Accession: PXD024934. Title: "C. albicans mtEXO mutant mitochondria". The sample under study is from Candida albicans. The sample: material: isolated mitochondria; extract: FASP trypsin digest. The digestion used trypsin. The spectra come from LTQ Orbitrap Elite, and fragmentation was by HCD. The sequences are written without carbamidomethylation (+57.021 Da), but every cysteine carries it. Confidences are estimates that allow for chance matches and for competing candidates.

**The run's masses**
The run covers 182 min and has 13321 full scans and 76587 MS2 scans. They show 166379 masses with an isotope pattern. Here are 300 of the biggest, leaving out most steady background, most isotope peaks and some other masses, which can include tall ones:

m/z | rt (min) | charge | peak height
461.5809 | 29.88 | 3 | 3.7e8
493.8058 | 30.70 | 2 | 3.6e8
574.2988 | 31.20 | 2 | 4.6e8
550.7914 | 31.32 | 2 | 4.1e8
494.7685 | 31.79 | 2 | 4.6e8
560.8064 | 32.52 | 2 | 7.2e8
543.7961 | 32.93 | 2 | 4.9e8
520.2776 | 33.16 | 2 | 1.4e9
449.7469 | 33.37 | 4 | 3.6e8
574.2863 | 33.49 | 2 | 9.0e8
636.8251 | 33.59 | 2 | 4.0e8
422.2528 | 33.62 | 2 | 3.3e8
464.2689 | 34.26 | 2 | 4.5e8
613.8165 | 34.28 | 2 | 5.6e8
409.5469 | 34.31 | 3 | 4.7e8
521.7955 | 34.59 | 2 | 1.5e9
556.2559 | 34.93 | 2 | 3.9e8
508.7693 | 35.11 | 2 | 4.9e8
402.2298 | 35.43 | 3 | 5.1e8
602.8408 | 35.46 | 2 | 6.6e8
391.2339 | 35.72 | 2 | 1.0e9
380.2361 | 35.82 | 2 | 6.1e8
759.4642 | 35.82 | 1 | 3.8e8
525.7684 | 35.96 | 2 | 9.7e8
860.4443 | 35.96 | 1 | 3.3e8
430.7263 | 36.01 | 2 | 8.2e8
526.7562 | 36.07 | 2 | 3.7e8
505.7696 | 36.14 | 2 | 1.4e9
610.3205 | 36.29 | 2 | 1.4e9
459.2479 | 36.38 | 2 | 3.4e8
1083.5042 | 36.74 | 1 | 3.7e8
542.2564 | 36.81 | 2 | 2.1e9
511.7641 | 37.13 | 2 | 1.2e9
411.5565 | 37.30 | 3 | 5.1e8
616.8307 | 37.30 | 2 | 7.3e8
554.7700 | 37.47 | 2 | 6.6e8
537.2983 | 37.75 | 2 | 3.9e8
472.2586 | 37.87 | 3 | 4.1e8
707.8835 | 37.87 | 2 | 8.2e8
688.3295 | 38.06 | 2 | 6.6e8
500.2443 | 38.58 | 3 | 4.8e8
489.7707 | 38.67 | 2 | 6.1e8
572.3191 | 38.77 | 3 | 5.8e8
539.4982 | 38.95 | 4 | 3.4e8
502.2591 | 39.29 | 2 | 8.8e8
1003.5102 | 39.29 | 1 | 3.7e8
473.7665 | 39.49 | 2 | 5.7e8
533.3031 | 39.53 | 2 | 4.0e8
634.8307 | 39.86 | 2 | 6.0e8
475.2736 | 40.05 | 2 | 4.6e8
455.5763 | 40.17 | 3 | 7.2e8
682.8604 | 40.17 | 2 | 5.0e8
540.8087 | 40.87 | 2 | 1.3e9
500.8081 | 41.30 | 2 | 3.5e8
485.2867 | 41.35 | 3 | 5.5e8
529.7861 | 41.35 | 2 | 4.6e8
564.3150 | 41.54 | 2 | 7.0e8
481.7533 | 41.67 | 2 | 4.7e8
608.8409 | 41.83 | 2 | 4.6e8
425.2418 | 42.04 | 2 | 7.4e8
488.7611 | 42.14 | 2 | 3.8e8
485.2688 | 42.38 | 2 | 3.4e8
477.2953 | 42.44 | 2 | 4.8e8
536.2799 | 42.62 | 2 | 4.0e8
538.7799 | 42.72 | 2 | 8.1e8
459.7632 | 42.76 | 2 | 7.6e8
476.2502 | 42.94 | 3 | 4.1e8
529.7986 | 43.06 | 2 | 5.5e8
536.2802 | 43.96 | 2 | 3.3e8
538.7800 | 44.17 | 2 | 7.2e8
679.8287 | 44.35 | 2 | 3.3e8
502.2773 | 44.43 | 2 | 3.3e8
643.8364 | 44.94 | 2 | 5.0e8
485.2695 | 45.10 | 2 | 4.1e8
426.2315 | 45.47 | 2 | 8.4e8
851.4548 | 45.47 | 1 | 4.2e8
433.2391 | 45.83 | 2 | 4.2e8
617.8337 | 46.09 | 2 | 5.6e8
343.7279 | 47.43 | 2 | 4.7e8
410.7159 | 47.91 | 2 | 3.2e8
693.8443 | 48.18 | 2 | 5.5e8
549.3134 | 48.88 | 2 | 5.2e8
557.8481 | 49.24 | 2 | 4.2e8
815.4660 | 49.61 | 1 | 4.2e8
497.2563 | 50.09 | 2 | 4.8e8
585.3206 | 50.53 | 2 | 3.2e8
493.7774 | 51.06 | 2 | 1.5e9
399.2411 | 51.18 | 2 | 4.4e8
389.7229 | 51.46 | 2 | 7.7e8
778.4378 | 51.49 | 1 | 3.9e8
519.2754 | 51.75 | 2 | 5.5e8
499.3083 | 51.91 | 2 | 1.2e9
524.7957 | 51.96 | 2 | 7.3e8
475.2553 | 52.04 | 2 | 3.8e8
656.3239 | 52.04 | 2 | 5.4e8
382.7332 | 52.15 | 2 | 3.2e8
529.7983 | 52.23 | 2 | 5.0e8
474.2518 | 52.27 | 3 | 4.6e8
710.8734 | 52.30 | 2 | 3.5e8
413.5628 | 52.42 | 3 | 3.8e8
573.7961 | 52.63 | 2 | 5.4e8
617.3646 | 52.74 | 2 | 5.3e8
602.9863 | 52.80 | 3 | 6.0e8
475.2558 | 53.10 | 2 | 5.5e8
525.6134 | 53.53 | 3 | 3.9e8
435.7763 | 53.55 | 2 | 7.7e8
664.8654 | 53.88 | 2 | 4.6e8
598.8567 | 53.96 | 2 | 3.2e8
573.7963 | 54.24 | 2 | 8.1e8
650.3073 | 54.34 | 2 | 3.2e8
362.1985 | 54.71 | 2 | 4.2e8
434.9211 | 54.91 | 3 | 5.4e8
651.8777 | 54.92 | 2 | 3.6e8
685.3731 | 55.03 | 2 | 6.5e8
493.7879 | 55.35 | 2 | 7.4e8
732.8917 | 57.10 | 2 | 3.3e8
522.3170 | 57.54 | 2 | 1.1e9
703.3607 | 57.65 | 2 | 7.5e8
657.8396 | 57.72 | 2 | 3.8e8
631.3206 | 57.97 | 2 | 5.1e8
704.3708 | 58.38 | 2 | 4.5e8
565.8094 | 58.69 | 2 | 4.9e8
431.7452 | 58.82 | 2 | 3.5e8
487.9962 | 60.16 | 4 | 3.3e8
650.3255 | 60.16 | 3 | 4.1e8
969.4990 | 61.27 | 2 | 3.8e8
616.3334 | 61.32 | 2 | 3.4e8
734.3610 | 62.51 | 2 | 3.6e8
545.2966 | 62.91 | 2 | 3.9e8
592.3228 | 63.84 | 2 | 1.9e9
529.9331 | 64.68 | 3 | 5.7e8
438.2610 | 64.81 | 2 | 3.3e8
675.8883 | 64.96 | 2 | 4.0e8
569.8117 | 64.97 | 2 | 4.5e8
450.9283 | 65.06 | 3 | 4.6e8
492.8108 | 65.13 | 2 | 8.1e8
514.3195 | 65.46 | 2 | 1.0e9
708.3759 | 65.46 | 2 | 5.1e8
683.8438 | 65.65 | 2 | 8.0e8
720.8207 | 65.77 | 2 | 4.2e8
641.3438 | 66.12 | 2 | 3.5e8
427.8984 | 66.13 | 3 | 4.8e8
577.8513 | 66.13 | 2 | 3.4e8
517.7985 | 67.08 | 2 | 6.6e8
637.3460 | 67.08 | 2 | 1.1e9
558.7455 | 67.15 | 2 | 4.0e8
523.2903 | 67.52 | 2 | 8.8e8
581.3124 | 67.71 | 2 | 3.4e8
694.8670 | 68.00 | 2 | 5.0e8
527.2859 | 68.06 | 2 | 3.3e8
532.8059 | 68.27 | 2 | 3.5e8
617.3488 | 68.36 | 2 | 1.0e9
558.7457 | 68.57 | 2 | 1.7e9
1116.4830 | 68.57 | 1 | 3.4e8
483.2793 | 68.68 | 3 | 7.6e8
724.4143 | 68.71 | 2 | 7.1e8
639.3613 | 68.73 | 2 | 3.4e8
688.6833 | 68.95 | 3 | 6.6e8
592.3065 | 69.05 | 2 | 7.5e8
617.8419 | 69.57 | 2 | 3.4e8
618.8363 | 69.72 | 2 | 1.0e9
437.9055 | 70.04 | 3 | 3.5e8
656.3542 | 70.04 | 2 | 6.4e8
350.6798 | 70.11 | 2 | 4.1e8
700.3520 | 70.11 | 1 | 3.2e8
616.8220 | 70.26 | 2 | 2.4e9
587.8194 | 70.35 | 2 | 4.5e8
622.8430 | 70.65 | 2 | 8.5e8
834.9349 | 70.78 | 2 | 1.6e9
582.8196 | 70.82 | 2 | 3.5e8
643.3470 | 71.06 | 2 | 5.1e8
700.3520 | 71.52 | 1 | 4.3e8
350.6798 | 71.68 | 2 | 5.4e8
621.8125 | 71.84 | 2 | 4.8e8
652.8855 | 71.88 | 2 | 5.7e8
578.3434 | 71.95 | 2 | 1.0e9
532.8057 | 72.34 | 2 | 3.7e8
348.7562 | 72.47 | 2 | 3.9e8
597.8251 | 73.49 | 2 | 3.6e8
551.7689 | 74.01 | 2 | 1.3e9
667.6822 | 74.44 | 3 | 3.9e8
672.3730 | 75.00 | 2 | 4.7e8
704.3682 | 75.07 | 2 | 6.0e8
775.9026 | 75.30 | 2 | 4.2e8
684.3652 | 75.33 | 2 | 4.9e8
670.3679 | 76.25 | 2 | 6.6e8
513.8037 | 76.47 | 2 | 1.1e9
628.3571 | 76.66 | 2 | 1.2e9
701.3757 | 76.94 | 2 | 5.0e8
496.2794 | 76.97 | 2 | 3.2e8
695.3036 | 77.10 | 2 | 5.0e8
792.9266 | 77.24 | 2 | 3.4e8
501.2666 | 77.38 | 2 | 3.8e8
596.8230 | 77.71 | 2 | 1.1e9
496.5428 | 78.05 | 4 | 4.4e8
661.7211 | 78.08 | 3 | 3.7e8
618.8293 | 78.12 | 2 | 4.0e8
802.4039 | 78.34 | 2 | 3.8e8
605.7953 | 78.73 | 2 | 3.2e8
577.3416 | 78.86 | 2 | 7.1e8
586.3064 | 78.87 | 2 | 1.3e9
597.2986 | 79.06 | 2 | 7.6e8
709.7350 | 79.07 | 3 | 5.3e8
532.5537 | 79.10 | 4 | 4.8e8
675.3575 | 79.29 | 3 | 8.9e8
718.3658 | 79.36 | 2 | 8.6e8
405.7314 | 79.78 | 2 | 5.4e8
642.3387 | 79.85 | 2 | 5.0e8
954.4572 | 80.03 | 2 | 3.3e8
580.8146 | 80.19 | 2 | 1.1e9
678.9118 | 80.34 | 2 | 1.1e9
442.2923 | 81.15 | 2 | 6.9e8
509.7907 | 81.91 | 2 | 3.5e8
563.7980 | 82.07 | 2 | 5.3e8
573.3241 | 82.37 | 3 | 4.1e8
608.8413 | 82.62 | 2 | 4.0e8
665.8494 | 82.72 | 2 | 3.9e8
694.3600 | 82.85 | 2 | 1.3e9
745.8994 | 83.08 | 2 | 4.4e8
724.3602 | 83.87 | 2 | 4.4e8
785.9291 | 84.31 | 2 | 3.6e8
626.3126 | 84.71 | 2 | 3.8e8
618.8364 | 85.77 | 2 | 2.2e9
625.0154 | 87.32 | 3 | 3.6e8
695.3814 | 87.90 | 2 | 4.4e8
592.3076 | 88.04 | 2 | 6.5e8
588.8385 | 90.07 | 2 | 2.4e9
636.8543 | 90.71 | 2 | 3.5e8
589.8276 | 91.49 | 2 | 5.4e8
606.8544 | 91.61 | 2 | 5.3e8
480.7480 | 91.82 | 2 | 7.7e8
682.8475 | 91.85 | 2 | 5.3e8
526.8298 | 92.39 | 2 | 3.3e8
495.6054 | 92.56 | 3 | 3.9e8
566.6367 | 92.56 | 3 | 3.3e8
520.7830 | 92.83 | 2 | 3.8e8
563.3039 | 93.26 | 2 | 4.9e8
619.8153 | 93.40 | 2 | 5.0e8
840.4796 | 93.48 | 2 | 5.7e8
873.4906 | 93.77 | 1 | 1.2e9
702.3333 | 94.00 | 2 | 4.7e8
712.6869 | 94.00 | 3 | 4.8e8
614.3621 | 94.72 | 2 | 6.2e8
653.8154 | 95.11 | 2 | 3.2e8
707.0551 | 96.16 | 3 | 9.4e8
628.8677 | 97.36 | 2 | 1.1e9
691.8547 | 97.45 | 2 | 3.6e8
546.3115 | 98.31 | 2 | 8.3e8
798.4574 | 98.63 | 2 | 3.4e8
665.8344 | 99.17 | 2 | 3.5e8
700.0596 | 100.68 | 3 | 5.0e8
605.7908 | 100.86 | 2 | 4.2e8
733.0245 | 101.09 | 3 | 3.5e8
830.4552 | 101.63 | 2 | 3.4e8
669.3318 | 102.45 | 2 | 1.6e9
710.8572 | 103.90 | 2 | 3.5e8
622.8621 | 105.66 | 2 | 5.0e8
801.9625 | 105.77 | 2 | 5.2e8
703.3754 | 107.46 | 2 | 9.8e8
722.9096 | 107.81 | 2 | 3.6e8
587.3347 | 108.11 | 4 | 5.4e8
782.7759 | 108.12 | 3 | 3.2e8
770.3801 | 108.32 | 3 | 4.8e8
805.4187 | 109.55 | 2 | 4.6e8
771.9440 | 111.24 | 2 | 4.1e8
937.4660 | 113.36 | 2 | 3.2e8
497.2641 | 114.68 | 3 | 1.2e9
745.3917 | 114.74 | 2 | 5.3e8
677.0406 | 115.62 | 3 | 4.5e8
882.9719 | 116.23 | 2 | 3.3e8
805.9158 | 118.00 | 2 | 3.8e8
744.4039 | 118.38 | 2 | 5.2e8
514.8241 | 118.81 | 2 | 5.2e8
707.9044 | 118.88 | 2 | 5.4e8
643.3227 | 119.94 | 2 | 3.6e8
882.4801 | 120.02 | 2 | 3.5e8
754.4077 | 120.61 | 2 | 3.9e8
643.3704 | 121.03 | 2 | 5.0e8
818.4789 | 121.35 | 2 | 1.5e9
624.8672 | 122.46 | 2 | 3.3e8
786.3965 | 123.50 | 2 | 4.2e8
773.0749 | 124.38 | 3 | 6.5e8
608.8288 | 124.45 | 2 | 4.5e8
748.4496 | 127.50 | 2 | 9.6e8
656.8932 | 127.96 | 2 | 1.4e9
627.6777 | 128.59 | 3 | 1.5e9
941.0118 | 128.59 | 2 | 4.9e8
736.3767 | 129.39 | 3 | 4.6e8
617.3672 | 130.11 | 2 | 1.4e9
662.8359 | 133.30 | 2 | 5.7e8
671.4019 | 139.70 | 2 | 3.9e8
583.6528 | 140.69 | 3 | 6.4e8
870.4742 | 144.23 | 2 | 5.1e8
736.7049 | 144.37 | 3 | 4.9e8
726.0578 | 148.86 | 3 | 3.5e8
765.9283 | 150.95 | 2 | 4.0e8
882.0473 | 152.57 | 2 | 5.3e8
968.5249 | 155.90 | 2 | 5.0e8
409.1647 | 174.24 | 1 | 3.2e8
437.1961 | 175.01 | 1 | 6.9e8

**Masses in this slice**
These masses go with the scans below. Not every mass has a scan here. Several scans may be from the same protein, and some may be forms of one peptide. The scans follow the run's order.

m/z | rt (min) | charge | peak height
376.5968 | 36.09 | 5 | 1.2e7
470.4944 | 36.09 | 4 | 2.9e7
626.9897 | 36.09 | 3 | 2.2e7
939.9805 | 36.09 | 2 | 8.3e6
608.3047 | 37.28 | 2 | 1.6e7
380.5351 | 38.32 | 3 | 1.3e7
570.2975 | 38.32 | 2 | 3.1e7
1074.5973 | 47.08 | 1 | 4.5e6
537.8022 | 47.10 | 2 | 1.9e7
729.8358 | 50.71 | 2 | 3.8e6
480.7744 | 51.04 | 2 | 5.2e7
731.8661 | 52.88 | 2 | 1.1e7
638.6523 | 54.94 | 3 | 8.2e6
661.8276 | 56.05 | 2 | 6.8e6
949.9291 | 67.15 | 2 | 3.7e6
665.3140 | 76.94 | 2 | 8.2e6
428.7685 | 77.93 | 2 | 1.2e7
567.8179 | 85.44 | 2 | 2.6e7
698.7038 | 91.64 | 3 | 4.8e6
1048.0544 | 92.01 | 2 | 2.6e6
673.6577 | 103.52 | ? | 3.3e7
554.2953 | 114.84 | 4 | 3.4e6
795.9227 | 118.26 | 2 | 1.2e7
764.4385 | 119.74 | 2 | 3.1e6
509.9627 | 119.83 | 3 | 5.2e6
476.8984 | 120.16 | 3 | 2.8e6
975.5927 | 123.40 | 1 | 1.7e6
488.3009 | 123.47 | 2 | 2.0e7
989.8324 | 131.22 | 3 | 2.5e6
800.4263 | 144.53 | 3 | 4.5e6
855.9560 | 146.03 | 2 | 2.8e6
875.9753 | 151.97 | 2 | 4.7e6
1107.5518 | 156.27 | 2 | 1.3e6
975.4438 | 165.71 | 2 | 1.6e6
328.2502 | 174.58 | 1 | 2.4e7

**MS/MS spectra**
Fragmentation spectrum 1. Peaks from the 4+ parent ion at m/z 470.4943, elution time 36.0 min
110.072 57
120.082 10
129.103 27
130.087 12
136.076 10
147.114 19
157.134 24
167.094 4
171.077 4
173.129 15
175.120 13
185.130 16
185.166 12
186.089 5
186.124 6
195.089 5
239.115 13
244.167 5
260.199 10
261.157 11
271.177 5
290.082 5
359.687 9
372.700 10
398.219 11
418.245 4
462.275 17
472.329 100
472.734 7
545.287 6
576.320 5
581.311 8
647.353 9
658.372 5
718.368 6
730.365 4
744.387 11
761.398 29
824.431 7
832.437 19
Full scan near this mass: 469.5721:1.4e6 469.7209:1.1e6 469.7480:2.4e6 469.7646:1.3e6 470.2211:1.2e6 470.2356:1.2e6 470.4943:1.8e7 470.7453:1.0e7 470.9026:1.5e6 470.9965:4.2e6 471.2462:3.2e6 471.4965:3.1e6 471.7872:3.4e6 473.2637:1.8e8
Matched peaks: y1 +K = 147.114 | y2 +N = 261.157 | y3 +H = 398.219 | y4 +F = 545.287 | y5 +I = 658.372 | y1-H2O = 129.103 | y1-NH3 = 130.087 | a2 = 185.166 | Imm-H = 110.072 | Imm-F = 120.082
Top candidate: VLTHSTATDGTHIFHNK (prob. 0.90)

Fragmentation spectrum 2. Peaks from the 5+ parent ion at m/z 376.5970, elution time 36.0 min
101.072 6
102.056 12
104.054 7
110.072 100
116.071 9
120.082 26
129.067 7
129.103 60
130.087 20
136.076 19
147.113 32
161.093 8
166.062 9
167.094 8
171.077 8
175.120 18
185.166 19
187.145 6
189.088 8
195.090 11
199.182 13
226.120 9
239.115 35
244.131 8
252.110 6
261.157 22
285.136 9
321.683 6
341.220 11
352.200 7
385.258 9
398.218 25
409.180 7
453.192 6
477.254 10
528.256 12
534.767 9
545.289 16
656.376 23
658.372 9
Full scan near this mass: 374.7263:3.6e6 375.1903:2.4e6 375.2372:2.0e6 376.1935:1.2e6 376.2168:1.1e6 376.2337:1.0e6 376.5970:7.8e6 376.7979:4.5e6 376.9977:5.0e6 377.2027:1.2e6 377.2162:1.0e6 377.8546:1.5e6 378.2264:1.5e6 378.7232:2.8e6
Same neutral mass as scan 1, in a different charge state and at about the same time. Recurring here: scan 1's y1, y2, y3, y4 and y5.
Matched peaks: y1 +K = 147.113 | y2 +N = 261.157 | y3 +H = 398.218 | y4 +F = 545.289 | y5 +I = 658.372 | y8++ +GTH = 477.254 | y9++ +D = 534.767 | y1-H2O = 129.103 | y1-NH3 = 130.087 | y2-NH3 = 244.131 | y4-NH3 = 528.256 | a2 = 185.166 | internal-ST-CO = 161.093 | internal-ST-H2O = 171.077 | internal-ST = 189.088 | internal-TH = 239.115 | internal-HN = 252.110 | internal-FH = 285.136 | internal-LTH = 352.200 | Imm-H = 110.072 | Imm-F = 120.082
Top candidate: VLTHSTATDGTHIFHNK (prob. 0.90)

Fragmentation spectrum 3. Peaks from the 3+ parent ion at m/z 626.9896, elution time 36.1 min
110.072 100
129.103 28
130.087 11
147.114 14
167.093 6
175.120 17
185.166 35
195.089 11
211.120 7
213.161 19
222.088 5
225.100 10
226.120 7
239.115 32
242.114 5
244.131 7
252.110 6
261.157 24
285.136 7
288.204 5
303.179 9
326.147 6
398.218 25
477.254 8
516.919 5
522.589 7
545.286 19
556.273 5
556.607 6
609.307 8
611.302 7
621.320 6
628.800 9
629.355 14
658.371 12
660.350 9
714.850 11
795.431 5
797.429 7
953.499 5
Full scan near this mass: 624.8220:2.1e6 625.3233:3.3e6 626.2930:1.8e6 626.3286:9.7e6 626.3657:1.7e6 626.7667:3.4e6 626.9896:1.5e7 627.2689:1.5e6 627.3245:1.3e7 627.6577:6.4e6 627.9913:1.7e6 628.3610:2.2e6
The same neutral mass as scan 1, at another charge and at about the same time. Shared peaks include that scan's y1, y2, y3, y4 and y5.
Matched peaks: y1 +K = 147.114 | y2 +N = 261.157 | y3 +H = 398.218 | y4 +F = 545.286 | y5 +I = 658.371 | y6 +H = 795.431 | y8 +GT = 953.499 | y8++ = 477.254 | y13++ = 714.850 | y14+++ +H = 522.589 | y15+++ +T = 556.273 | b2 +VL = 213.161 | b12++ = 611.302 | y1-H2O = 129.103 | y1-NH3 = 130.087 | y2-NH3 = 244.131 | a2 = 185.166 | p-NH3+++ = 621.320 | internal-TH-CO = 211.120 | internal-HS = 225.100 | internal-TH = 239.115 | internal-HN = 252.110 | internal-FH = 285.136 | internal-THS = 326.147 | Imm-H = 110.072 | y15+++ M+1 = 556.607
Top candidate: VLTHSTATDGTHIFHNK (prob. 0.99)

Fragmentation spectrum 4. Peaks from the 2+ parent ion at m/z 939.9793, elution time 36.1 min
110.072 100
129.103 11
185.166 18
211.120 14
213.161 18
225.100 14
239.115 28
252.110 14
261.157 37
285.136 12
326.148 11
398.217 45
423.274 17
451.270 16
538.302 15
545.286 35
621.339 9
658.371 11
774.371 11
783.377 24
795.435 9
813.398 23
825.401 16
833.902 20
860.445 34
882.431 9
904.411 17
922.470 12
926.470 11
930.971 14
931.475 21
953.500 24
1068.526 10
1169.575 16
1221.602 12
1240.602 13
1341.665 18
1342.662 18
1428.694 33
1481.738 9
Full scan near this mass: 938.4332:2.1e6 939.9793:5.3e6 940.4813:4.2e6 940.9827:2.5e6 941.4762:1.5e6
Same neutral mass as scan 3, in a different charge state and at about the same time. Recurring here: that scan's b2, y2, y3, y4, y5, y6 and y8.
Matched peaks: y2 +NK = 261.157 | y3 +H = 398.217 | y4 +F = 545.286 | y5 +I = 658.371 | y6 +H = 795.435 | y8 +GT = 953.500 | y9 +D = 1068.526 | y10 +T = 1169.575 | y11 +A = 1240.602 | y12 +T = 1341.665 | y13 +S = 1428.694 | y14++ +H = 783.377 | y15++ +T = 833.902 | b2 +VL = 213.161 | b4 +TH = 451.270 | b5 +S = 538.302 | b9 = 926.470 | b12 +GTH = 1221.602 | b14 +IF = 1481.738 | y1-H2O = 129.103 | y14-H2O++ = 774.371 | y15-NH3++ = 825.401 | b6-H2O = 621.339 | a2 = 185.166 | a4 = 423.274 | p-H2O++ = 930.971 | p-NH3++ = 931.475 | internal-TH-CO = 211.120 | internal-HS = 225.100 | internal-TH = 239.115 | internal-HN = 252.110 | internal-FH = 285.136 | internal-THS = 326.148 | Imm-H = 110.072 | y12 M+1 = 1342.662
Top candidate: VLTHSTATDGTHIFHNK (prob. 0.99)

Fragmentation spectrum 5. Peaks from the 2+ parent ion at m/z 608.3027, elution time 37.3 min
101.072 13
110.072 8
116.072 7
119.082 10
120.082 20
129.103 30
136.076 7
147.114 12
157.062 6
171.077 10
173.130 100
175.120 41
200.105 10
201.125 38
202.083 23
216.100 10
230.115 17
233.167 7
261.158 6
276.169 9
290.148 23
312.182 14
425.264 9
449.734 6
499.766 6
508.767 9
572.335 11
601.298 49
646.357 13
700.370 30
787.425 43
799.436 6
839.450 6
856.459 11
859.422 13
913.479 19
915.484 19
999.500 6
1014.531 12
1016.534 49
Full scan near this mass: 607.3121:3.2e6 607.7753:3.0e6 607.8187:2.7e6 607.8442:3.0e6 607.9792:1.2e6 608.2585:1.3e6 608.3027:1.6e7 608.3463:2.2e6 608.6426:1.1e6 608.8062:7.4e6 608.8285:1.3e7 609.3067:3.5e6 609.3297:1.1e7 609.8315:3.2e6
Matched peaks: y1 +R = 175.120 | y2 +D = 290.148 | y5 +PVD = 601.298 | y6 +V = 700.370 | y7 +V = 799.436 | y8 +G = 856.459 | y9 +G = 913.479 | y10 +T = 1014.531 | b2 +SN = 202.083 | internal-TGG = 216.100
Top candidate: SNTGGVVPVDDR (prob. 0.99)
Probably co-isolated: TVTQSQFIHR (2+), giving b2 = 201.125 | y2 = 312.182 | y3 = 425.264 | y4 = 572.335 | y6 = 787.425 | y7 = 915.484 | y8 = 1016.534

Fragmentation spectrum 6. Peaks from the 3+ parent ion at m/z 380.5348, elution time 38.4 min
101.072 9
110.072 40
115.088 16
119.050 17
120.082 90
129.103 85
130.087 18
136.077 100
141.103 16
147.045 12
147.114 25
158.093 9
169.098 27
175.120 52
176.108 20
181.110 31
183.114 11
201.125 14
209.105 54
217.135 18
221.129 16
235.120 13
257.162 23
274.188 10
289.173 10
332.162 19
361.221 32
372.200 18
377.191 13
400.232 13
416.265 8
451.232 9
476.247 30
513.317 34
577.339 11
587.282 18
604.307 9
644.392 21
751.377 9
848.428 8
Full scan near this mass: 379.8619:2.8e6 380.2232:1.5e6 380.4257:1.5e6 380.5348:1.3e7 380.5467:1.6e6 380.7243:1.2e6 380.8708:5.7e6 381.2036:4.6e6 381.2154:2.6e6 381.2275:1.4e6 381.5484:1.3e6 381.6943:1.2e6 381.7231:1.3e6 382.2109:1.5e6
Matched peaks: y1 +R = 175.120 | y2 +V = 274.188 | y3 +S = 361.221 | y4 +D = 476.247 | y5 +Q = 604.307 | y6 +F = 751.377 | y7 +P = 848.428 | y1-NH3 = 158.093 | y2-NH3 = 257.162 | y5-NH3 = 587.282 | Imm-Q = 101.072 | Imm-F = 120.082 | Imm-Y = 136.077
Top candidate: YKPFQDSVR (prob. 0.99)

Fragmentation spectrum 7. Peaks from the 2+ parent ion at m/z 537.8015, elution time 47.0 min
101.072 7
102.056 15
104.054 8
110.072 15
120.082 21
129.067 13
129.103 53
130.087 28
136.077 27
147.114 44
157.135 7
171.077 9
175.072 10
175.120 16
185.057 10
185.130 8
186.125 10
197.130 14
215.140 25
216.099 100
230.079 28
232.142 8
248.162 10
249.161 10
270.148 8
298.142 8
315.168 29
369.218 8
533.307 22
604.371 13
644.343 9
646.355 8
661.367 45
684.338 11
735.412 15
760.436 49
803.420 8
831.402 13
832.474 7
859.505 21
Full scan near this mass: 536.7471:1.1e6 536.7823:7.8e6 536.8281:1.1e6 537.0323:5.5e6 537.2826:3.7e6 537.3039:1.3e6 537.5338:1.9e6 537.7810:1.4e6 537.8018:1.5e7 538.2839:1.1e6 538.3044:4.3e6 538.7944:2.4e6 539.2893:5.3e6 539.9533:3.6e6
Matched peaks: y1 +R = 175.120 | y2 +G = 232.142 | y5 +STI = 533.307 | y6 +Q = 661.367 | y7 +V = 760.436 | y8 +V = 859.505 | b2 +TN = 216.099 | b3 +V = 315.168 | y6-NH3 = 644.343 | b3-NH3 = 298.142 | Imm-Q = 101.072
Top candidate: TNVVQSTIGR (prob. 0.99)

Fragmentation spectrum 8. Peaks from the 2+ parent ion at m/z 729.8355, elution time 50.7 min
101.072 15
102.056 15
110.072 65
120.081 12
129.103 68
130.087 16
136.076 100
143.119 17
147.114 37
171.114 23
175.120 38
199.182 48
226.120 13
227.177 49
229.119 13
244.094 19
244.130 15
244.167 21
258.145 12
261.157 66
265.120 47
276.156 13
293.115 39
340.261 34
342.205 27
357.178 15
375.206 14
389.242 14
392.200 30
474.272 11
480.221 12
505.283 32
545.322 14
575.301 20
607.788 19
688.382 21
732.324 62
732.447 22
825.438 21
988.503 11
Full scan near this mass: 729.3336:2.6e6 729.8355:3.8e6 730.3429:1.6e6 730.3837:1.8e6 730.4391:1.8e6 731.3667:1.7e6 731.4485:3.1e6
Matched peaks: y1 +K = 147.114 | y2 +N = 261.157 | y4 +VN = 474.272 | b2 +YE = 293.115 | y1-H2O = 129.103 | y1-NH3 = 130.087 | y2-NH3 = 244.130 | a2 = 265.120 | Imm-E = 102.056 | Imm-F = 120.081 | Imm-Y = 136.076
Top candidate: YEEAENFTVNNK selected as M+1 (prob. 0.70)

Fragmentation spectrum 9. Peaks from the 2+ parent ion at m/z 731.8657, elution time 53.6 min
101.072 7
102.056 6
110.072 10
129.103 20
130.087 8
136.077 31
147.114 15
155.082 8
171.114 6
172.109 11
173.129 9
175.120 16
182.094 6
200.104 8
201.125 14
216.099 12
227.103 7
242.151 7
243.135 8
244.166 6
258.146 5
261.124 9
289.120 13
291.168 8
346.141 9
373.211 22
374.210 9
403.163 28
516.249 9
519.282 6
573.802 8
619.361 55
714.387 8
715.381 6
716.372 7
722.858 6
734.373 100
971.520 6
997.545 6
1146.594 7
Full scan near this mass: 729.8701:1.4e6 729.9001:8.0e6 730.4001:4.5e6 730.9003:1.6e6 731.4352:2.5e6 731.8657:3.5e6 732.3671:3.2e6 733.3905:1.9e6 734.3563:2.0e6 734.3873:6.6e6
Matched peaks: y1 +K = 147.114 | y3 +PE = 373.211 | y6 +NNL = 714.387 | y9 +SAV = 971.520 | b2 +QA = 200.104 | y1-H2O = 129.103 | y1-NH3 = 130.087 | y2-H2O = 258.146 | b2-H2O = 182.094 | b3-NH3 = 346.141 | a1 = 101.072 | a2 = 172.109 | p-H2O++ = 722.858 | Imm-E = 102.056 | Imm-Y = 136.077
Top candidate: QAYESAVNNLPEK (prob. 0.90)

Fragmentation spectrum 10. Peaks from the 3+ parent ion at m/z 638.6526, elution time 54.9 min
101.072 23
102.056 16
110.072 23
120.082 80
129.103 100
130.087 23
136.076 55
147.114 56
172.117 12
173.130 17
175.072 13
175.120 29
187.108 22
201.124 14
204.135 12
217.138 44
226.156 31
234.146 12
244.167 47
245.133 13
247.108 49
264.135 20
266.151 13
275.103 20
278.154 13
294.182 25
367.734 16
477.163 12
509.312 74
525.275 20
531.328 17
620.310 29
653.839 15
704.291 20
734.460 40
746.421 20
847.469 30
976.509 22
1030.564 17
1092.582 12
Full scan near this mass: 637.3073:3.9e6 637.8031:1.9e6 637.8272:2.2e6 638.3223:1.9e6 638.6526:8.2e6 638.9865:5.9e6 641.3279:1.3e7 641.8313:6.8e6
Matched peaks: y1 +K = 147.114 | y2 +P = 244.167 | y5 +PPA = 509.312 | y7 +PK = 734.460 | y7++ = 367.734 | y10 +END = 1092.582 | y12++ +DV = 653.839 | y1-H2O = 129.103 | y1-NH3 = 130.087 | y2-H2O = 226.156 | b2-NH3 = 275.103 | b4-NH3 = 477.163 | b6-H2O = 704.291 | a1 = 101.072 | a2 = 264.135 | internal-PPA = 266.151 | Imm-E = 102.056 | Imm-Y = 136.076
Top candidate: QYDSIDVENDPKPPAPK selected as M+1 (prob. 0.90)

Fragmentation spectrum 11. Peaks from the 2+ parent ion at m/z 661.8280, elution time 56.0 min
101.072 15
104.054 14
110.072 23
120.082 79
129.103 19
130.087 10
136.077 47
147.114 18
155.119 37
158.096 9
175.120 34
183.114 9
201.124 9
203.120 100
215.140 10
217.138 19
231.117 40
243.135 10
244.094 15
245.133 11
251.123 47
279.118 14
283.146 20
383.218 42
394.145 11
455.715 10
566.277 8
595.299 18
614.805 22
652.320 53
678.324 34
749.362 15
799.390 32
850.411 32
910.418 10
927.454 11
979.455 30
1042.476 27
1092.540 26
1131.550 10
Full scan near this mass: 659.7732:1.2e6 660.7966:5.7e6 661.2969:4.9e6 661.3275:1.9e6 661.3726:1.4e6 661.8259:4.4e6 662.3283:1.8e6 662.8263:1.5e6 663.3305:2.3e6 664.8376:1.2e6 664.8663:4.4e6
Matched peaks: y1 +R = 175.120 | y5 = 678.324 | y6 +A = 749.362 | y7 +T = 850.411 | y8 +E = 979.455 | y9 +I = 1092.540 | b2 +VM = 231.117 | y1-NH3 = 158.096 | a2 = 203.120 | Imm-M = 104.054 | Imm-Y = 136.077
Top candidate: VMIETAPNYER (prob. 0.99)
Probably co-isolated: FMDQFGPDHAR (2+), giving b2 = 279.118 | y3 = 383.218 | b3 = 394.145 | y5 = 595.299 | y6 = 652.320 | y7 = 799.390 | y8 = 927.454 | y9 = 1042.476

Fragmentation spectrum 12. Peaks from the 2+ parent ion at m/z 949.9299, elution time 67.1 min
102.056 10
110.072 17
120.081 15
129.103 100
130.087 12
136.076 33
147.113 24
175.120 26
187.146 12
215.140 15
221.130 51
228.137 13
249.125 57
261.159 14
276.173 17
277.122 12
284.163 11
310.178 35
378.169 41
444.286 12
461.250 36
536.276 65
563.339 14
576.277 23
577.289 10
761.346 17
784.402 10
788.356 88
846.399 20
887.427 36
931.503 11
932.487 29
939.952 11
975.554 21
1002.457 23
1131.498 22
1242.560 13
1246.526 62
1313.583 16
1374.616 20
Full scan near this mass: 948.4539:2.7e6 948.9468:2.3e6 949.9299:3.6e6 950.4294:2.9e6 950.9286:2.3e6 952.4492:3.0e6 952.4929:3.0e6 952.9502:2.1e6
Matched peaks: y1 +R = 175.120 | y4 +TAN = 461.250 | y5 +D = 576.277 | y7 +PD = 788.356 | y8 +V = 887.427 | y9 +D = 1002.457 | y10 +E = 1131.498 | y11 +D = 1246.526 | y12 +K = 1374.616 | y13++ +F = 761.346 | b2 +TF = 249.125 | b3 +E = 378.169 | a2 = 221.130 | internal-FK = 276.173 | internal-FE = 277.122 | Imm-E = 102.056 | Imm-F = 120.081
Top candidate: TFEFKDEDVPDDTANR (prob. 0.99)

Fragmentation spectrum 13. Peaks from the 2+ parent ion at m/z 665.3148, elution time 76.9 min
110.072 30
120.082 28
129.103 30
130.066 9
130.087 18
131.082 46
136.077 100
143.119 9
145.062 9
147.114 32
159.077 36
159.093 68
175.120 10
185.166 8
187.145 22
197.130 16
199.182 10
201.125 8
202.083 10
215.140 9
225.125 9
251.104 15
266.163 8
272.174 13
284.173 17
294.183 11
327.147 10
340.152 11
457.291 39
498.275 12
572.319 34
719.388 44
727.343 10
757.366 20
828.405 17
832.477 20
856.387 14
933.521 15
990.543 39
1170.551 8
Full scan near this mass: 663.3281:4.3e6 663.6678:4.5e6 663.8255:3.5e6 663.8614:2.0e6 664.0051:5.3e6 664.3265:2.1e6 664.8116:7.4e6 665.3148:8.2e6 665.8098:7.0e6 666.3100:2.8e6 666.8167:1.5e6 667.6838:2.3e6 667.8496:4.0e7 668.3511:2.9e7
Matched peaks: y1 +K = 147.114 | y2 +F = 294.183 | y4 +GF = 498.275 | y6 +ND = 727.343 | y7 +E = 856.387 | y11 = 1170.551 | b2 +SA = 159.077 | y1-H2O = 129.103 | y1-NH3 = 130.087 | a2 = 131.082 | internal-SGG = 202.083 | Imm-F = 120.082
Top candidate: SASGGLENDGFFK selected as M+1 (prob. 0.99)

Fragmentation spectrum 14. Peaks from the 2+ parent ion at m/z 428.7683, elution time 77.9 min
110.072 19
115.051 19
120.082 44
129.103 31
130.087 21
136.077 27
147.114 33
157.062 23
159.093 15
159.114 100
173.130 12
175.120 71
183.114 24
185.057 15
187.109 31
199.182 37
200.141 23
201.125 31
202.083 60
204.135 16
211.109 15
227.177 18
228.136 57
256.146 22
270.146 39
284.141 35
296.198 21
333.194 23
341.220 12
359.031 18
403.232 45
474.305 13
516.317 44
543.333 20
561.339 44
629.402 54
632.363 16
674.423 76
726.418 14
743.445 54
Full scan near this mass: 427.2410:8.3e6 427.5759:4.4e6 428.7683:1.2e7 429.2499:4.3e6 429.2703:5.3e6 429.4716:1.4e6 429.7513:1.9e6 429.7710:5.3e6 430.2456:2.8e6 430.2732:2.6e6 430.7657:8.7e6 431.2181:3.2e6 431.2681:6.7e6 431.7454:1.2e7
Matched peaks: y1 +R = 175.120 | y3 +LD = 403.232 | y4 +L = 516.317 | y5 +L = 629.402 | y6 +N = 743.445 | b2 +IN = 228.136 | b3 +L = 341.220 | y6-NH3 = 726.418 | b2-NH3 = 211.109 | a2 = 200.141
Top candidate: INLLLDR (prob. 0.99)

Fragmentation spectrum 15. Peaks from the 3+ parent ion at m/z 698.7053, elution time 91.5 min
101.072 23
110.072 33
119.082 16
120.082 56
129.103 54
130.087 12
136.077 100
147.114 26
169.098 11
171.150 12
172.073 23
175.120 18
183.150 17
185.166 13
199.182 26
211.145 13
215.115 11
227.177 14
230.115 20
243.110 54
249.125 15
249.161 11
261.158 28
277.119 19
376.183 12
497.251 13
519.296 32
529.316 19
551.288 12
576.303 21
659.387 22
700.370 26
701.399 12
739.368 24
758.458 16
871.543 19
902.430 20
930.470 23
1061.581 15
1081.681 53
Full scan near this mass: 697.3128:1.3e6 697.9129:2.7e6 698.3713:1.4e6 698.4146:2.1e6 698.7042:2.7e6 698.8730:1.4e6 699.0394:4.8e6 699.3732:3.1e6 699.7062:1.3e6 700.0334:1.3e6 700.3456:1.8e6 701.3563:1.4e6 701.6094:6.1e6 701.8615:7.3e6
Matched peaks: y1 +K = 147.114 | y2 +N = 261.158 | y3 +D = 376.183 | y5 +SI = 576.303 | y6 +Y = 739.368 | y7 +Y = 902.430 | b2 +LL = 227.177 | y1-H2O = 129.103 | y1-NH3 = 130.087 | b10-H2O = 1061.581 | a2 = 199.182 | Imm-H = 110.072 | Imm-Y = 136.077
Top candidate: LLTTHLNNATLYYSIDNK (prob. 0.90)
Probably co-isolated: NGAAPILVATAVAAR (2+), giving b2 = 172.073 | y1 = 175.120 | b3 = 243.110 | y7 = 659.387 | y8 = 758.458 | y9 = 871.543 | y11 = 1081.681

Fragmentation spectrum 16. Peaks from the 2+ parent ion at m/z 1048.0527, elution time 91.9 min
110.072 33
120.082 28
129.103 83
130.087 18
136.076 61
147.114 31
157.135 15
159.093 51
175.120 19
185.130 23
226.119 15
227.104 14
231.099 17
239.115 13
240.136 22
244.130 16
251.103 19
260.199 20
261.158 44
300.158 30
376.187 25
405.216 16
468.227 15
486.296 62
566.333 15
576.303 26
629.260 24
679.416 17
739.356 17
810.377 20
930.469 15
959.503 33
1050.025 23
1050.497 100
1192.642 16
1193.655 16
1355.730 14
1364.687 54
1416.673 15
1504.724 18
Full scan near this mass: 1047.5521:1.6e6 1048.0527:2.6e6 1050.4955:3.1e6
Matched peaks: y1 +K = 147.114 | y2 +N = 261.158 | y3 +D = 376.187 | y5 +SI = 576.303 | y6 +Y = 739.356 | b5 = 566.333 | b6 +L = 679.416 | b12 = 1355.730 | y1-H2O = 129.103 | y1-NH3 = 130.087 | y2-NH3 = 244.130 | Imm-H = 110.072 | Imm-Y = 136.076
Top candidate: LLTTHLNNATLYYSIDNK selected as M+1 (prob. 0.40) / LLTTHLNN[+0.9840]ATLYYSIDNK (prob. 0.25) / LLTTHLN[+0.9840]NATLYYSIDNK (prob. 0.20)

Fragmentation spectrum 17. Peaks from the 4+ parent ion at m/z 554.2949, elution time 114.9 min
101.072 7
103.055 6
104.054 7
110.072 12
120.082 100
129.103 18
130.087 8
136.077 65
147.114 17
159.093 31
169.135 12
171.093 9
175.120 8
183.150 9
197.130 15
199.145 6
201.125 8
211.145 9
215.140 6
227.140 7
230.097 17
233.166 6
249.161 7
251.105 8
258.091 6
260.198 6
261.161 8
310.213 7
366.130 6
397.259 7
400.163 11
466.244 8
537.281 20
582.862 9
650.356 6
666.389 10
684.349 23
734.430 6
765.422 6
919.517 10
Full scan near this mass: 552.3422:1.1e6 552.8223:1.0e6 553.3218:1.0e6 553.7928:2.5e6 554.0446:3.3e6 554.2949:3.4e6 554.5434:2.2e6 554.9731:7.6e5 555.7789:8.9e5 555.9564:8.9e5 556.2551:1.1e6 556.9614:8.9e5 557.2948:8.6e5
Matched peaks: y1 +K = 147.114 | y2 +L = 260.198 | y3 +H = 397.259 | y6 +SHI = 734.430 | y8 +NA = 919.517 | b2 +LP = 211.145 | b3 +V = 310.213 | y1-H2O = 129.103 | y1-NH3 = 130.087 | b7-H2O = 650.356 | a2 = 183.150 | internal-PV-CO = 169.135 | internal-PV = 197.130 | internal-VV = 199.145 | internal-SDY = 366.130 | Imm-H = 110.072 | Imm-F = 120.082 | Imm-Y = 136.077
Top candidate: LPVVDGSFSDYINASHIHLK selected as M+2 (prob. 0.90)

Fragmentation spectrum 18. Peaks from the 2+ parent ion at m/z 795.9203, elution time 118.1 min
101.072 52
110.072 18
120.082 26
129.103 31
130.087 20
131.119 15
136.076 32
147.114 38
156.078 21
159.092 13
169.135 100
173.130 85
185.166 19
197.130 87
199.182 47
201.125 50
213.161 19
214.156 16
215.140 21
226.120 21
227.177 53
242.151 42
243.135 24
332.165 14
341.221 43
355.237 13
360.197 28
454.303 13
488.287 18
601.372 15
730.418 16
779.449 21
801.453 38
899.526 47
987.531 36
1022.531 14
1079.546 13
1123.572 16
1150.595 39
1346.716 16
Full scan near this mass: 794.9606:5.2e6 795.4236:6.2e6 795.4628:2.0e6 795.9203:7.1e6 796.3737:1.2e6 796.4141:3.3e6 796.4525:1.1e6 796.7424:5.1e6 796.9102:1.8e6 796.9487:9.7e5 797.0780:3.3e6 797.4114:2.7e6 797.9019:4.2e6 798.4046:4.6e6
Matched peaks: y1 +K = 147.114 | y4 +NNL = 488.287 | y5 +I = 601.372 | y6 +E = 730.418 | y7 +A = 801.453 | y8 +W = 987.531 | y9 +Y = 1150.595 | y11 +PV = 1346.716 | y1-H2O = 129.103 | y1-NH3 = 130.087 | b3-H2O = 226.120 | internal-PVY = 360.197 | Imm-Y = 136.076 | Imm-W = 159.092
Top candidate: GSVPVYWAEINNLK selected as M+1 (prob. 0.90)

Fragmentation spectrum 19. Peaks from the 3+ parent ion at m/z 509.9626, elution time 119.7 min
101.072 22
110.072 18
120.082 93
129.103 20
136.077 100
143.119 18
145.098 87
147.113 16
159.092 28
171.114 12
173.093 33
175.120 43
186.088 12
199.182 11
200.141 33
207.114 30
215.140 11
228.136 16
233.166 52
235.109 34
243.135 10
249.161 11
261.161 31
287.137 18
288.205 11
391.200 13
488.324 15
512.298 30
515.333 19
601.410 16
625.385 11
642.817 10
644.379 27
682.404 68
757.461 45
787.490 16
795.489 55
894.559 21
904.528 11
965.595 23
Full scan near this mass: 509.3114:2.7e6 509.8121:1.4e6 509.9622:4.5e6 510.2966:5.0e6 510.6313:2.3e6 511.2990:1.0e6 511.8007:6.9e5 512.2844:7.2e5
Matched peaks: y1 +R = 175.120 | y2 +L = 288.205 | y4 +SH = 512.298 | y5 +L = 625.385 | y6 +G = 682.404 | y7 +L = 795.489 | y8 +V = 894.559 | y9 +A = 965.595 | b2 +TA = 173.093 | b3 +N = 287.137 | a2 = 145.098 | internal-AV-CO = 143.119 | internal-AV = 171.114 | internal-AN = 186.088 | internal-NL-CO = 200.141 | internal-YA-CO = 207.114 | internal-NL = 228.136 | internal-YA = 235.109 | internal-NLY = 391.200 | Imm-H = 110.072 | Imm-Y = 136.077
Top candidate: TANLYAVLGLSHLR (prob. 0.99)

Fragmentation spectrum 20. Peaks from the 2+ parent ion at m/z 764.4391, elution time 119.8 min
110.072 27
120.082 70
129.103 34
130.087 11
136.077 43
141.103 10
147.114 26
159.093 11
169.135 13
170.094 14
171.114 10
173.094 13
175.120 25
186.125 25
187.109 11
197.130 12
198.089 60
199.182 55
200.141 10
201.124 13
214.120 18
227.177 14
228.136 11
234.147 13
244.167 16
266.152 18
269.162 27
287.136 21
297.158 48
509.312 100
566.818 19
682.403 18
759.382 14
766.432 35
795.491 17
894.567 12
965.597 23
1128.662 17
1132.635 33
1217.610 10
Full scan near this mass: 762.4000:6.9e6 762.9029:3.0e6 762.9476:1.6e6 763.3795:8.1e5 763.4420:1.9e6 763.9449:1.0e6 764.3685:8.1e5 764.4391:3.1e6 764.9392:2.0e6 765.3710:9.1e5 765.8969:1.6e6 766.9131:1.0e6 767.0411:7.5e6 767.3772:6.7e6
Same neutral mass as scan 19, in a different charge state and at about the same time. Recurring here: that scan's b2, b3, y1, y6, y7, y8 and y9.
Matched peaks: y1 +R = 175.120 | y6 = 682.403 | y7 +L = 795.491 | y8 +V = 894.567 | y9 +A = 965.597 | y10 +Y = 1128.662 | b2 +TA = 173.094 | b3 +N = 287.136 | Imm-H = 110.072 | Imm-Y = 136.077
Top candidate: TANLYAVLGLSHLR (prob. 0.99)

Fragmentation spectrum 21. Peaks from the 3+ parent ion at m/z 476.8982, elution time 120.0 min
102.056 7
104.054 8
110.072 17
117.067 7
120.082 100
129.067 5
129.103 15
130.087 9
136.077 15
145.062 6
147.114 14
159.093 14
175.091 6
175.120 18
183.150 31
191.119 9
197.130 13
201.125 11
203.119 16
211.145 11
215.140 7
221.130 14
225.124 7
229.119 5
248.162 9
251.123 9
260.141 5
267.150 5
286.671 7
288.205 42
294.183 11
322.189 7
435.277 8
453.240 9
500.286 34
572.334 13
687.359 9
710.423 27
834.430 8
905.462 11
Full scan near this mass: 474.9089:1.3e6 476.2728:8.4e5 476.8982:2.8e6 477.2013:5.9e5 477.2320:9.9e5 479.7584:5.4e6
Matched peaks: y1 +R = 175.120 | y2 +F = 322.189 | y3 +L = 435.277 | y4 +H = 572.334 | y4++ = 286.671 | y5 +D = 687.359 | y6 +F = 834.430 | y7 +A = 905.462 | y7++ = 453.240 | b2 +SG = 145.062 | a2 = 117.067 | Imm-M = 104.054 | Imm-H = 110.072 | Imm-F = 120.082
Top candidate: SGTFMAFDHLFR (prob. 0.99)

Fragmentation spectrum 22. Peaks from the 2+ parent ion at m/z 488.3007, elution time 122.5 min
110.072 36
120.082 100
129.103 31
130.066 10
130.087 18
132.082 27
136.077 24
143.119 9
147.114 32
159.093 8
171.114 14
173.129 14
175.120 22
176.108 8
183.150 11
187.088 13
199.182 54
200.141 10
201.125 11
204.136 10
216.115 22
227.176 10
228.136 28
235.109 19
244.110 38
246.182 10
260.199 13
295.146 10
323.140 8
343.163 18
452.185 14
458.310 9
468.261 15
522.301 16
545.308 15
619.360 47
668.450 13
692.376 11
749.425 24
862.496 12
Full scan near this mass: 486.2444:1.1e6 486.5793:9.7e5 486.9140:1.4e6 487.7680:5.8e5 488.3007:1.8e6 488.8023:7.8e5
Matched peaks: y1 +K = 147.114 | y2 +L = 260.199 | y4 +DF = 522.301 | y6 +NL = 749.425 | b2 +LI = 227.176 | y1-H2O = 129.103 | y1-NH3 = 130.087 | a2 = 199.182 | internal-NLD = 343.163 | Imm-F = 120.082
Top candidate: LINLDFLK (prob. 0.99)

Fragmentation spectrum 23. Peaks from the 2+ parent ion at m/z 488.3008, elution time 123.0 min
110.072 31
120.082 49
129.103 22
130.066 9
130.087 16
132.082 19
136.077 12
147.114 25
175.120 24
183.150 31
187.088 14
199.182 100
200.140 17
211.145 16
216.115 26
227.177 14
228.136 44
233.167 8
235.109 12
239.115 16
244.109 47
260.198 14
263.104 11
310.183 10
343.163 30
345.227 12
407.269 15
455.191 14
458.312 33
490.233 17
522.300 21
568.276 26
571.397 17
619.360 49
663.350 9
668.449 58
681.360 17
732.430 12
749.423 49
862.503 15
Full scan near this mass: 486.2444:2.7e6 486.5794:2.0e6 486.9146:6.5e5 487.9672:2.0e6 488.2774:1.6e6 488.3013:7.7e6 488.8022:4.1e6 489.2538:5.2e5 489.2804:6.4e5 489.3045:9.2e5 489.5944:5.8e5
The same precursor as scan 22. The peaks in common include that scan's b2, y1, y2, y4 and y6.
Matched peaks: y1 +K = 147.114 | y2 +L = 260.198 | y3 +F = 407.269 | y4 +D = 522.300 | y6 +NL = 749.423 | y7 +I = 862.503 | b2 +LI = 227.177 | y1-H2O = 129.103 | y1-NH3 = 130.087 | a2 = 199.182 | internal-NLD = 343.163 | internal-NLDF = 490.233 | Imm-F = 120.082
Top candidate: LINLDFLK (prob. 0.99)
Probably co-isolated: HTSELLLPIIGIR (3+), giving y1 = 175.120 | b2 = 239.115 | y3 = 345.227 | b4 = 455.191 | y4 = 458.312 | b5 = 568.276 | y5 = 571.397 | y6 = 668.449 | b6 = 681.360

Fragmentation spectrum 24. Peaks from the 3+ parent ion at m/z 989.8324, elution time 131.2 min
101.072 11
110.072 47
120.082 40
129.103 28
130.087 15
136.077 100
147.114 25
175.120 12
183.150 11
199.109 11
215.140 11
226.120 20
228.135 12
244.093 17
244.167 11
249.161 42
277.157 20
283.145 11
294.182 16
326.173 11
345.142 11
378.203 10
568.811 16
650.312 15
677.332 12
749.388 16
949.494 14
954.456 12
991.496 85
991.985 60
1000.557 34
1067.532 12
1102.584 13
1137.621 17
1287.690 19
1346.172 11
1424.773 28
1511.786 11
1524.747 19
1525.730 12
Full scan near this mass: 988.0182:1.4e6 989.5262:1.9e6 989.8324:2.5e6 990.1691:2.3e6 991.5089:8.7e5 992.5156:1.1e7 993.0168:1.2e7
Matched peaks: y1 +K = 147.114 | y2 +F = 294.182 | y5 +YGY = 677.332 | y8 +PII = 1000.557 | y9 +H = 1137.621 | y18++ = 1067.532 | y23++ = 1346.172 | b2 +YL = 277.157 | b3 +T = 378.203 | y1-H2O = 129.103 | y1-NH3 = 130.087 | a2 = 249.161 | internal-LT = 215.140 | Imm-H = 110.072 | Imm-F = 120.082 | Imm-Y = 136.077
Top candidate: YLTQ[+0.9840]DLVNNHVGNDFVHPIIYGYFK (prob. 0.45) / YLTQDLVN[+0.9840]NHVGNDFVHPIIYGYFK (prob. 0.15) / YLTQDLVNN[+0.9840]HVGNDFVHPIIYGYFK (prob. 0.10) / YLTQDLVNNHVGN[+0.9840]DFVHPIIYGYFK (prob. 0.10)

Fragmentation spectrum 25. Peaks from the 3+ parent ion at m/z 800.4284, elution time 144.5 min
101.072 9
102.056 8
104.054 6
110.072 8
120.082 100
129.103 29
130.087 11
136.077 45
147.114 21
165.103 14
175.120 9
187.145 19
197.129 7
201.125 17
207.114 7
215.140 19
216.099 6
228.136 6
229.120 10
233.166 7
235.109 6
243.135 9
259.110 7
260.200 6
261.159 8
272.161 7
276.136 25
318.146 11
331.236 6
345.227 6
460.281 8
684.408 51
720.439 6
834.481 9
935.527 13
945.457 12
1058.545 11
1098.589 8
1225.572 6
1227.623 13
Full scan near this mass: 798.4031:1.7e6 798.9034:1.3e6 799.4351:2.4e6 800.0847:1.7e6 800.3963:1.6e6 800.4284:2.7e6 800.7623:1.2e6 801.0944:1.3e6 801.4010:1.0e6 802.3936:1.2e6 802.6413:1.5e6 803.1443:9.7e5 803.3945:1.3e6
Matched peaks: y1 +K = 147.114 | y2 +L = 260.200 | y3 +A = 331.236 | y4 +E = 460.281 | y6 +FI = 720.439 | y7 +N = 834.481 | y8 +T = 935.527 | y9 +Y = 1098.589 | y10 +E = 1227.623 | b2 +IT = 215.140 | b8 = 945.457 | b9 +L = 1058.545 | y1-H2O = 129.103 | y1-NH3 = 130.087 | b2-H2O = 197.129 | a2 = 187.145 | internal-TN = 216.099 | internal-FI-CO = 233.166 | internal-EL = 243.135 | internal-FI = 261.159 | Imm-Q = 101.072 | Imm-E = 102.056 | Imm-F = 120.082 | Imm-Y = 136.077
Top candidate: ITEDTKQELIEYTNFIEALK selected as M+1 (prob. 0.90)

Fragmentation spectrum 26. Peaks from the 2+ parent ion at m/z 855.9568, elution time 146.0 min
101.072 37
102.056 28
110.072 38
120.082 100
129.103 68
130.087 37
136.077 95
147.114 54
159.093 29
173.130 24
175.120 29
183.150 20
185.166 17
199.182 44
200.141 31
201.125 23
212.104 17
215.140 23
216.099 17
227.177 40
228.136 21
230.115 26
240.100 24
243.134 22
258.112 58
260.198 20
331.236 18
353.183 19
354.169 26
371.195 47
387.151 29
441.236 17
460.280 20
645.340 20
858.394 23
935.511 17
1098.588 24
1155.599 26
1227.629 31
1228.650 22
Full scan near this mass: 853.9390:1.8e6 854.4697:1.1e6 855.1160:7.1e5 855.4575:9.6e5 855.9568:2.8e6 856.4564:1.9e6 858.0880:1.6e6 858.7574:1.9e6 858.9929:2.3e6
Matched peaks: y1 +K = 147.114 | y2 +L = 260.198 | y3 +A = 331.236 | y4 +E = 460.280 | y9 = 1098.588 | y10 +E = 1227.629 | b2 +QE = 258.112 | b3 +L = 371.195 | y1-H2O = 129.103 | y1-NH3 = 130.087 | b2-H2O = 240.100 | b3-H2O = 353.183 | b3-NH3 = 354.169 | a1 = 101.072 | a2 = 230.115 | internal-LI-CO = 199.182 | internal-EL-CO = 215.140 | internal-TN = 216.099 | internal-LI = 227.177 | internal-EL = 243.134 | Imm-E = 102.056 | Imm-F = 120.082 | Imm-Y = 136.077
Top candidate: QELIEYTNFIEALK (prob. 0.99)

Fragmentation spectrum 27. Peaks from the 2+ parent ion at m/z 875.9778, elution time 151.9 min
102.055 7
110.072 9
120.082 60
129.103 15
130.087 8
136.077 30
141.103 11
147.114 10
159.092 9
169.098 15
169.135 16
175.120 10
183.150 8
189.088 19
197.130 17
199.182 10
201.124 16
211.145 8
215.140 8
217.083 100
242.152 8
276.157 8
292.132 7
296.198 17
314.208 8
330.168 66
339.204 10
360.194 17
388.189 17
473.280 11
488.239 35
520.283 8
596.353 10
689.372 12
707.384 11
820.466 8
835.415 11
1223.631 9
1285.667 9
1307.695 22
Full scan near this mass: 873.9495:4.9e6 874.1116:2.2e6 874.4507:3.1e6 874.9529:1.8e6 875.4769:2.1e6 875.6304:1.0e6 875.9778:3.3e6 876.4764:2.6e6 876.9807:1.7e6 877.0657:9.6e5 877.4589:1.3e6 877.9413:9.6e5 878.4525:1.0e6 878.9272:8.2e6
Matched peaks: y1 +K = 147.114 | y2 +E = 276.157 | y4 +PD = 488.239 | y11 = 1307.695 | b2 +SE = 217.083 | b3 +L = 330.168 | y1-H2O = 129.103 | y1-NH3 = 130.087 | a2 = 189.088 | internal-PV-CO = 169.135 | internal-IP-CO = 183.150 | internal-PV = 197.130 | internal-LS = 201.124 | internal-IP = 211.145 | internal-PVY = 360.194 | internal-IPVY = 473.280 | internal-PVYLSF = 707.384 | Imm-E = 102.055 | Imm-F = 120.082 | Imm-Y = 136.077
Top candidate: SELIPVYLSFIPDEK selected as M+1 (prob. 0.99)

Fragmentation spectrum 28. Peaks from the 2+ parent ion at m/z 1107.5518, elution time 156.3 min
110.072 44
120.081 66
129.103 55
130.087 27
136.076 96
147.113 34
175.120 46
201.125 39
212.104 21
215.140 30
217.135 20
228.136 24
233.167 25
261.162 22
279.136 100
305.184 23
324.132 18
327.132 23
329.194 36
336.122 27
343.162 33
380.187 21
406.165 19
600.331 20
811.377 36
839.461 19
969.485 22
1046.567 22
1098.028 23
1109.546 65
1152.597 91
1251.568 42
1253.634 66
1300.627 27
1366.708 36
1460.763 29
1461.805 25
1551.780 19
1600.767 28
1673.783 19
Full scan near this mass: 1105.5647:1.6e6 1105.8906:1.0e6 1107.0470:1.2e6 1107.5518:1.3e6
Matched peaks: none
Top candidate: unassigned

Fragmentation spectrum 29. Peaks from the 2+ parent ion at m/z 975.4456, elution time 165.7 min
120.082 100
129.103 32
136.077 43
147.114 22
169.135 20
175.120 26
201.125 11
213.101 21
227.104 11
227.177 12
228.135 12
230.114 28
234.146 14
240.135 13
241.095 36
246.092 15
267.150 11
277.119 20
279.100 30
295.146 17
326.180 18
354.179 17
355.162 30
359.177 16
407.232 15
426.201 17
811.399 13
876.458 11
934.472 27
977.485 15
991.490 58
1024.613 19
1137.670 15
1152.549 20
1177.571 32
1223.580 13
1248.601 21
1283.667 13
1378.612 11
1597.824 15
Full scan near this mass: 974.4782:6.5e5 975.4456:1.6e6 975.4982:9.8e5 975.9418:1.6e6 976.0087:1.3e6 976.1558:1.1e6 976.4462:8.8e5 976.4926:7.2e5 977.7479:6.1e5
Matched peaks: y1 +R = 175.120 | y8 = 934.472 | y9 +G = 991.490 | y10 +W = 1177.571 | y11 +A = 1248.601 | b2 +YD = 279.100 | Imm-F = 120.082 | Imm-Y = 136.077
Top candidate: YDFFEAWGPVFESEAR (prob. 0.90)

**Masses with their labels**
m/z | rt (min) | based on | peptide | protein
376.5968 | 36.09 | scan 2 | VLTHSTATDGTHIFHNK | SAC1
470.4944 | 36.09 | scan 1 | VLTHSTATDGTHIFHNK | SAC1
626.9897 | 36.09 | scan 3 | VLTHSTATDGTHIFHNK | SAC1
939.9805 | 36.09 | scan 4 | VLTHSTATDGTHIFHNK | SAC1
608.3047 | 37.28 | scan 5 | SNTGGVVPVDDR | SAC1
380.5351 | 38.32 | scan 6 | YKPFQDSVR | SAC1
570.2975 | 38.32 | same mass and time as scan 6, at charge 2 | YKPFQDSVR | SAC1
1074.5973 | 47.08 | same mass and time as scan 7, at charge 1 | TNVVQSTIGR | SAC1
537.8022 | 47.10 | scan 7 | TNVVQSTIGR | SAC1
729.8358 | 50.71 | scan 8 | YEEAENFTVNNK selected as M+1 (uncertain) | SAC1, if the peptide is right
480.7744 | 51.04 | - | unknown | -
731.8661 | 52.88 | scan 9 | QAYESAVNNLPEK | SAC1
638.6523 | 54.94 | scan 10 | QYDSIDVENDPKPPAPK selected as M+1 | ZUO1
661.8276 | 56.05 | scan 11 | VMIETAPNYER | NUP84
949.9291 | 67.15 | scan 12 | TFEFKDEDVPDDTANR | ZUO1
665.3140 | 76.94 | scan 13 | SASGGLENDGFFK selected as M+1 | ZUO1
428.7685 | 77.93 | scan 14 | INLLLDR | SAC1
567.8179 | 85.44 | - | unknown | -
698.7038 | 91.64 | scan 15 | LLTTHLNNATLYYSIDNK | SAC1
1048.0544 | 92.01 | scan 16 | LLTTHLNNATLYYSIDNK selected as M+1 (uncertain) | SAC1
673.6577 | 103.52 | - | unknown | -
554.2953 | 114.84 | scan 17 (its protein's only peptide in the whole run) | LPVVDGSFSDYINASHIHLK selected as M+2 | PTP1 (rests on one peptide)
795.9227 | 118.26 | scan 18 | GSVPVYWAEINNLK selected as M+1 | SAC1
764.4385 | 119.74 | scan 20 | TANLYAVLGLSHLR | ZUO1
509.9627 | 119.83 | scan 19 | TANLYAVLGLSHLR | ZUO1
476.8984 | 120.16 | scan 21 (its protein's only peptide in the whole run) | SGTFMAFDHLFR | PTP1 (rests on one peptide)
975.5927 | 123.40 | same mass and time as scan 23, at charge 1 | LINLDFLK | SAC1
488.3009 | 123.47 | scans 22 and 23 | LINLDFLK | SAC1
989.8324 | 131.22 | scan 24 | YLTQ[+0.9840]DLVNNHVGNDFVHPIIYGYFK (uncertain) | SAC1
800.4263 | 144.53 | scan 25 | ITEDTKQELIEYTNFIEALK selected as M+1 | NUP84
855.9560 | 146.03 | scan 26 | QELIEYTNFIEALK | NUP84
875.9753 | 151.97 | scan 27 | SELIPVYLSFIPDEK selected as M+1 | NUP84
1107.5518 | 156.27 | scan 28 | unknown | -
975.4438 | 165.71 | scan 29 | YDFFEAWGPVFESEAR | ZUO1
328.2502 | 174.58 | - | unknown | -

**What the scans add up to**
- Scans 1, 2, 3, 4, 5, 6, 7, 9, 14, 15, 16, 18, 22, 23 and 24: 10 peptides of Phosphatidylinositol-3-phosphatase (SAC1, A0A1D8PEV5). These scans cover residues 2-18, 112-129, 143-154, 160-184, 248-261, 308-320, 344-350, 390-399, 499-507 and 579-586 of its 618 residues. Scan 8 may belong here too.
- Scans 10, 12, 13, 19, 20 and 29: 5 peptides of Zuotin (ZUO1, Q5AF98). These scans cover residues 89-102, 127-139, 156-172, 175-190 and 225-240 of its 427 residues.
- Scans 11, 25, 26 and 27: 4 peptides of Nuclear pore complex protein (NUP84, A0A1D8PLW7). These scans cover residues 455-469, 558-568 and 672-691 of its 844 residues.
- Scans 17 and 21: 2 peptides of protein-tyrosine-phosphatase (PTP1, Q5A399). These scans cover residues 120-139 and 307-318 of its 372 residues.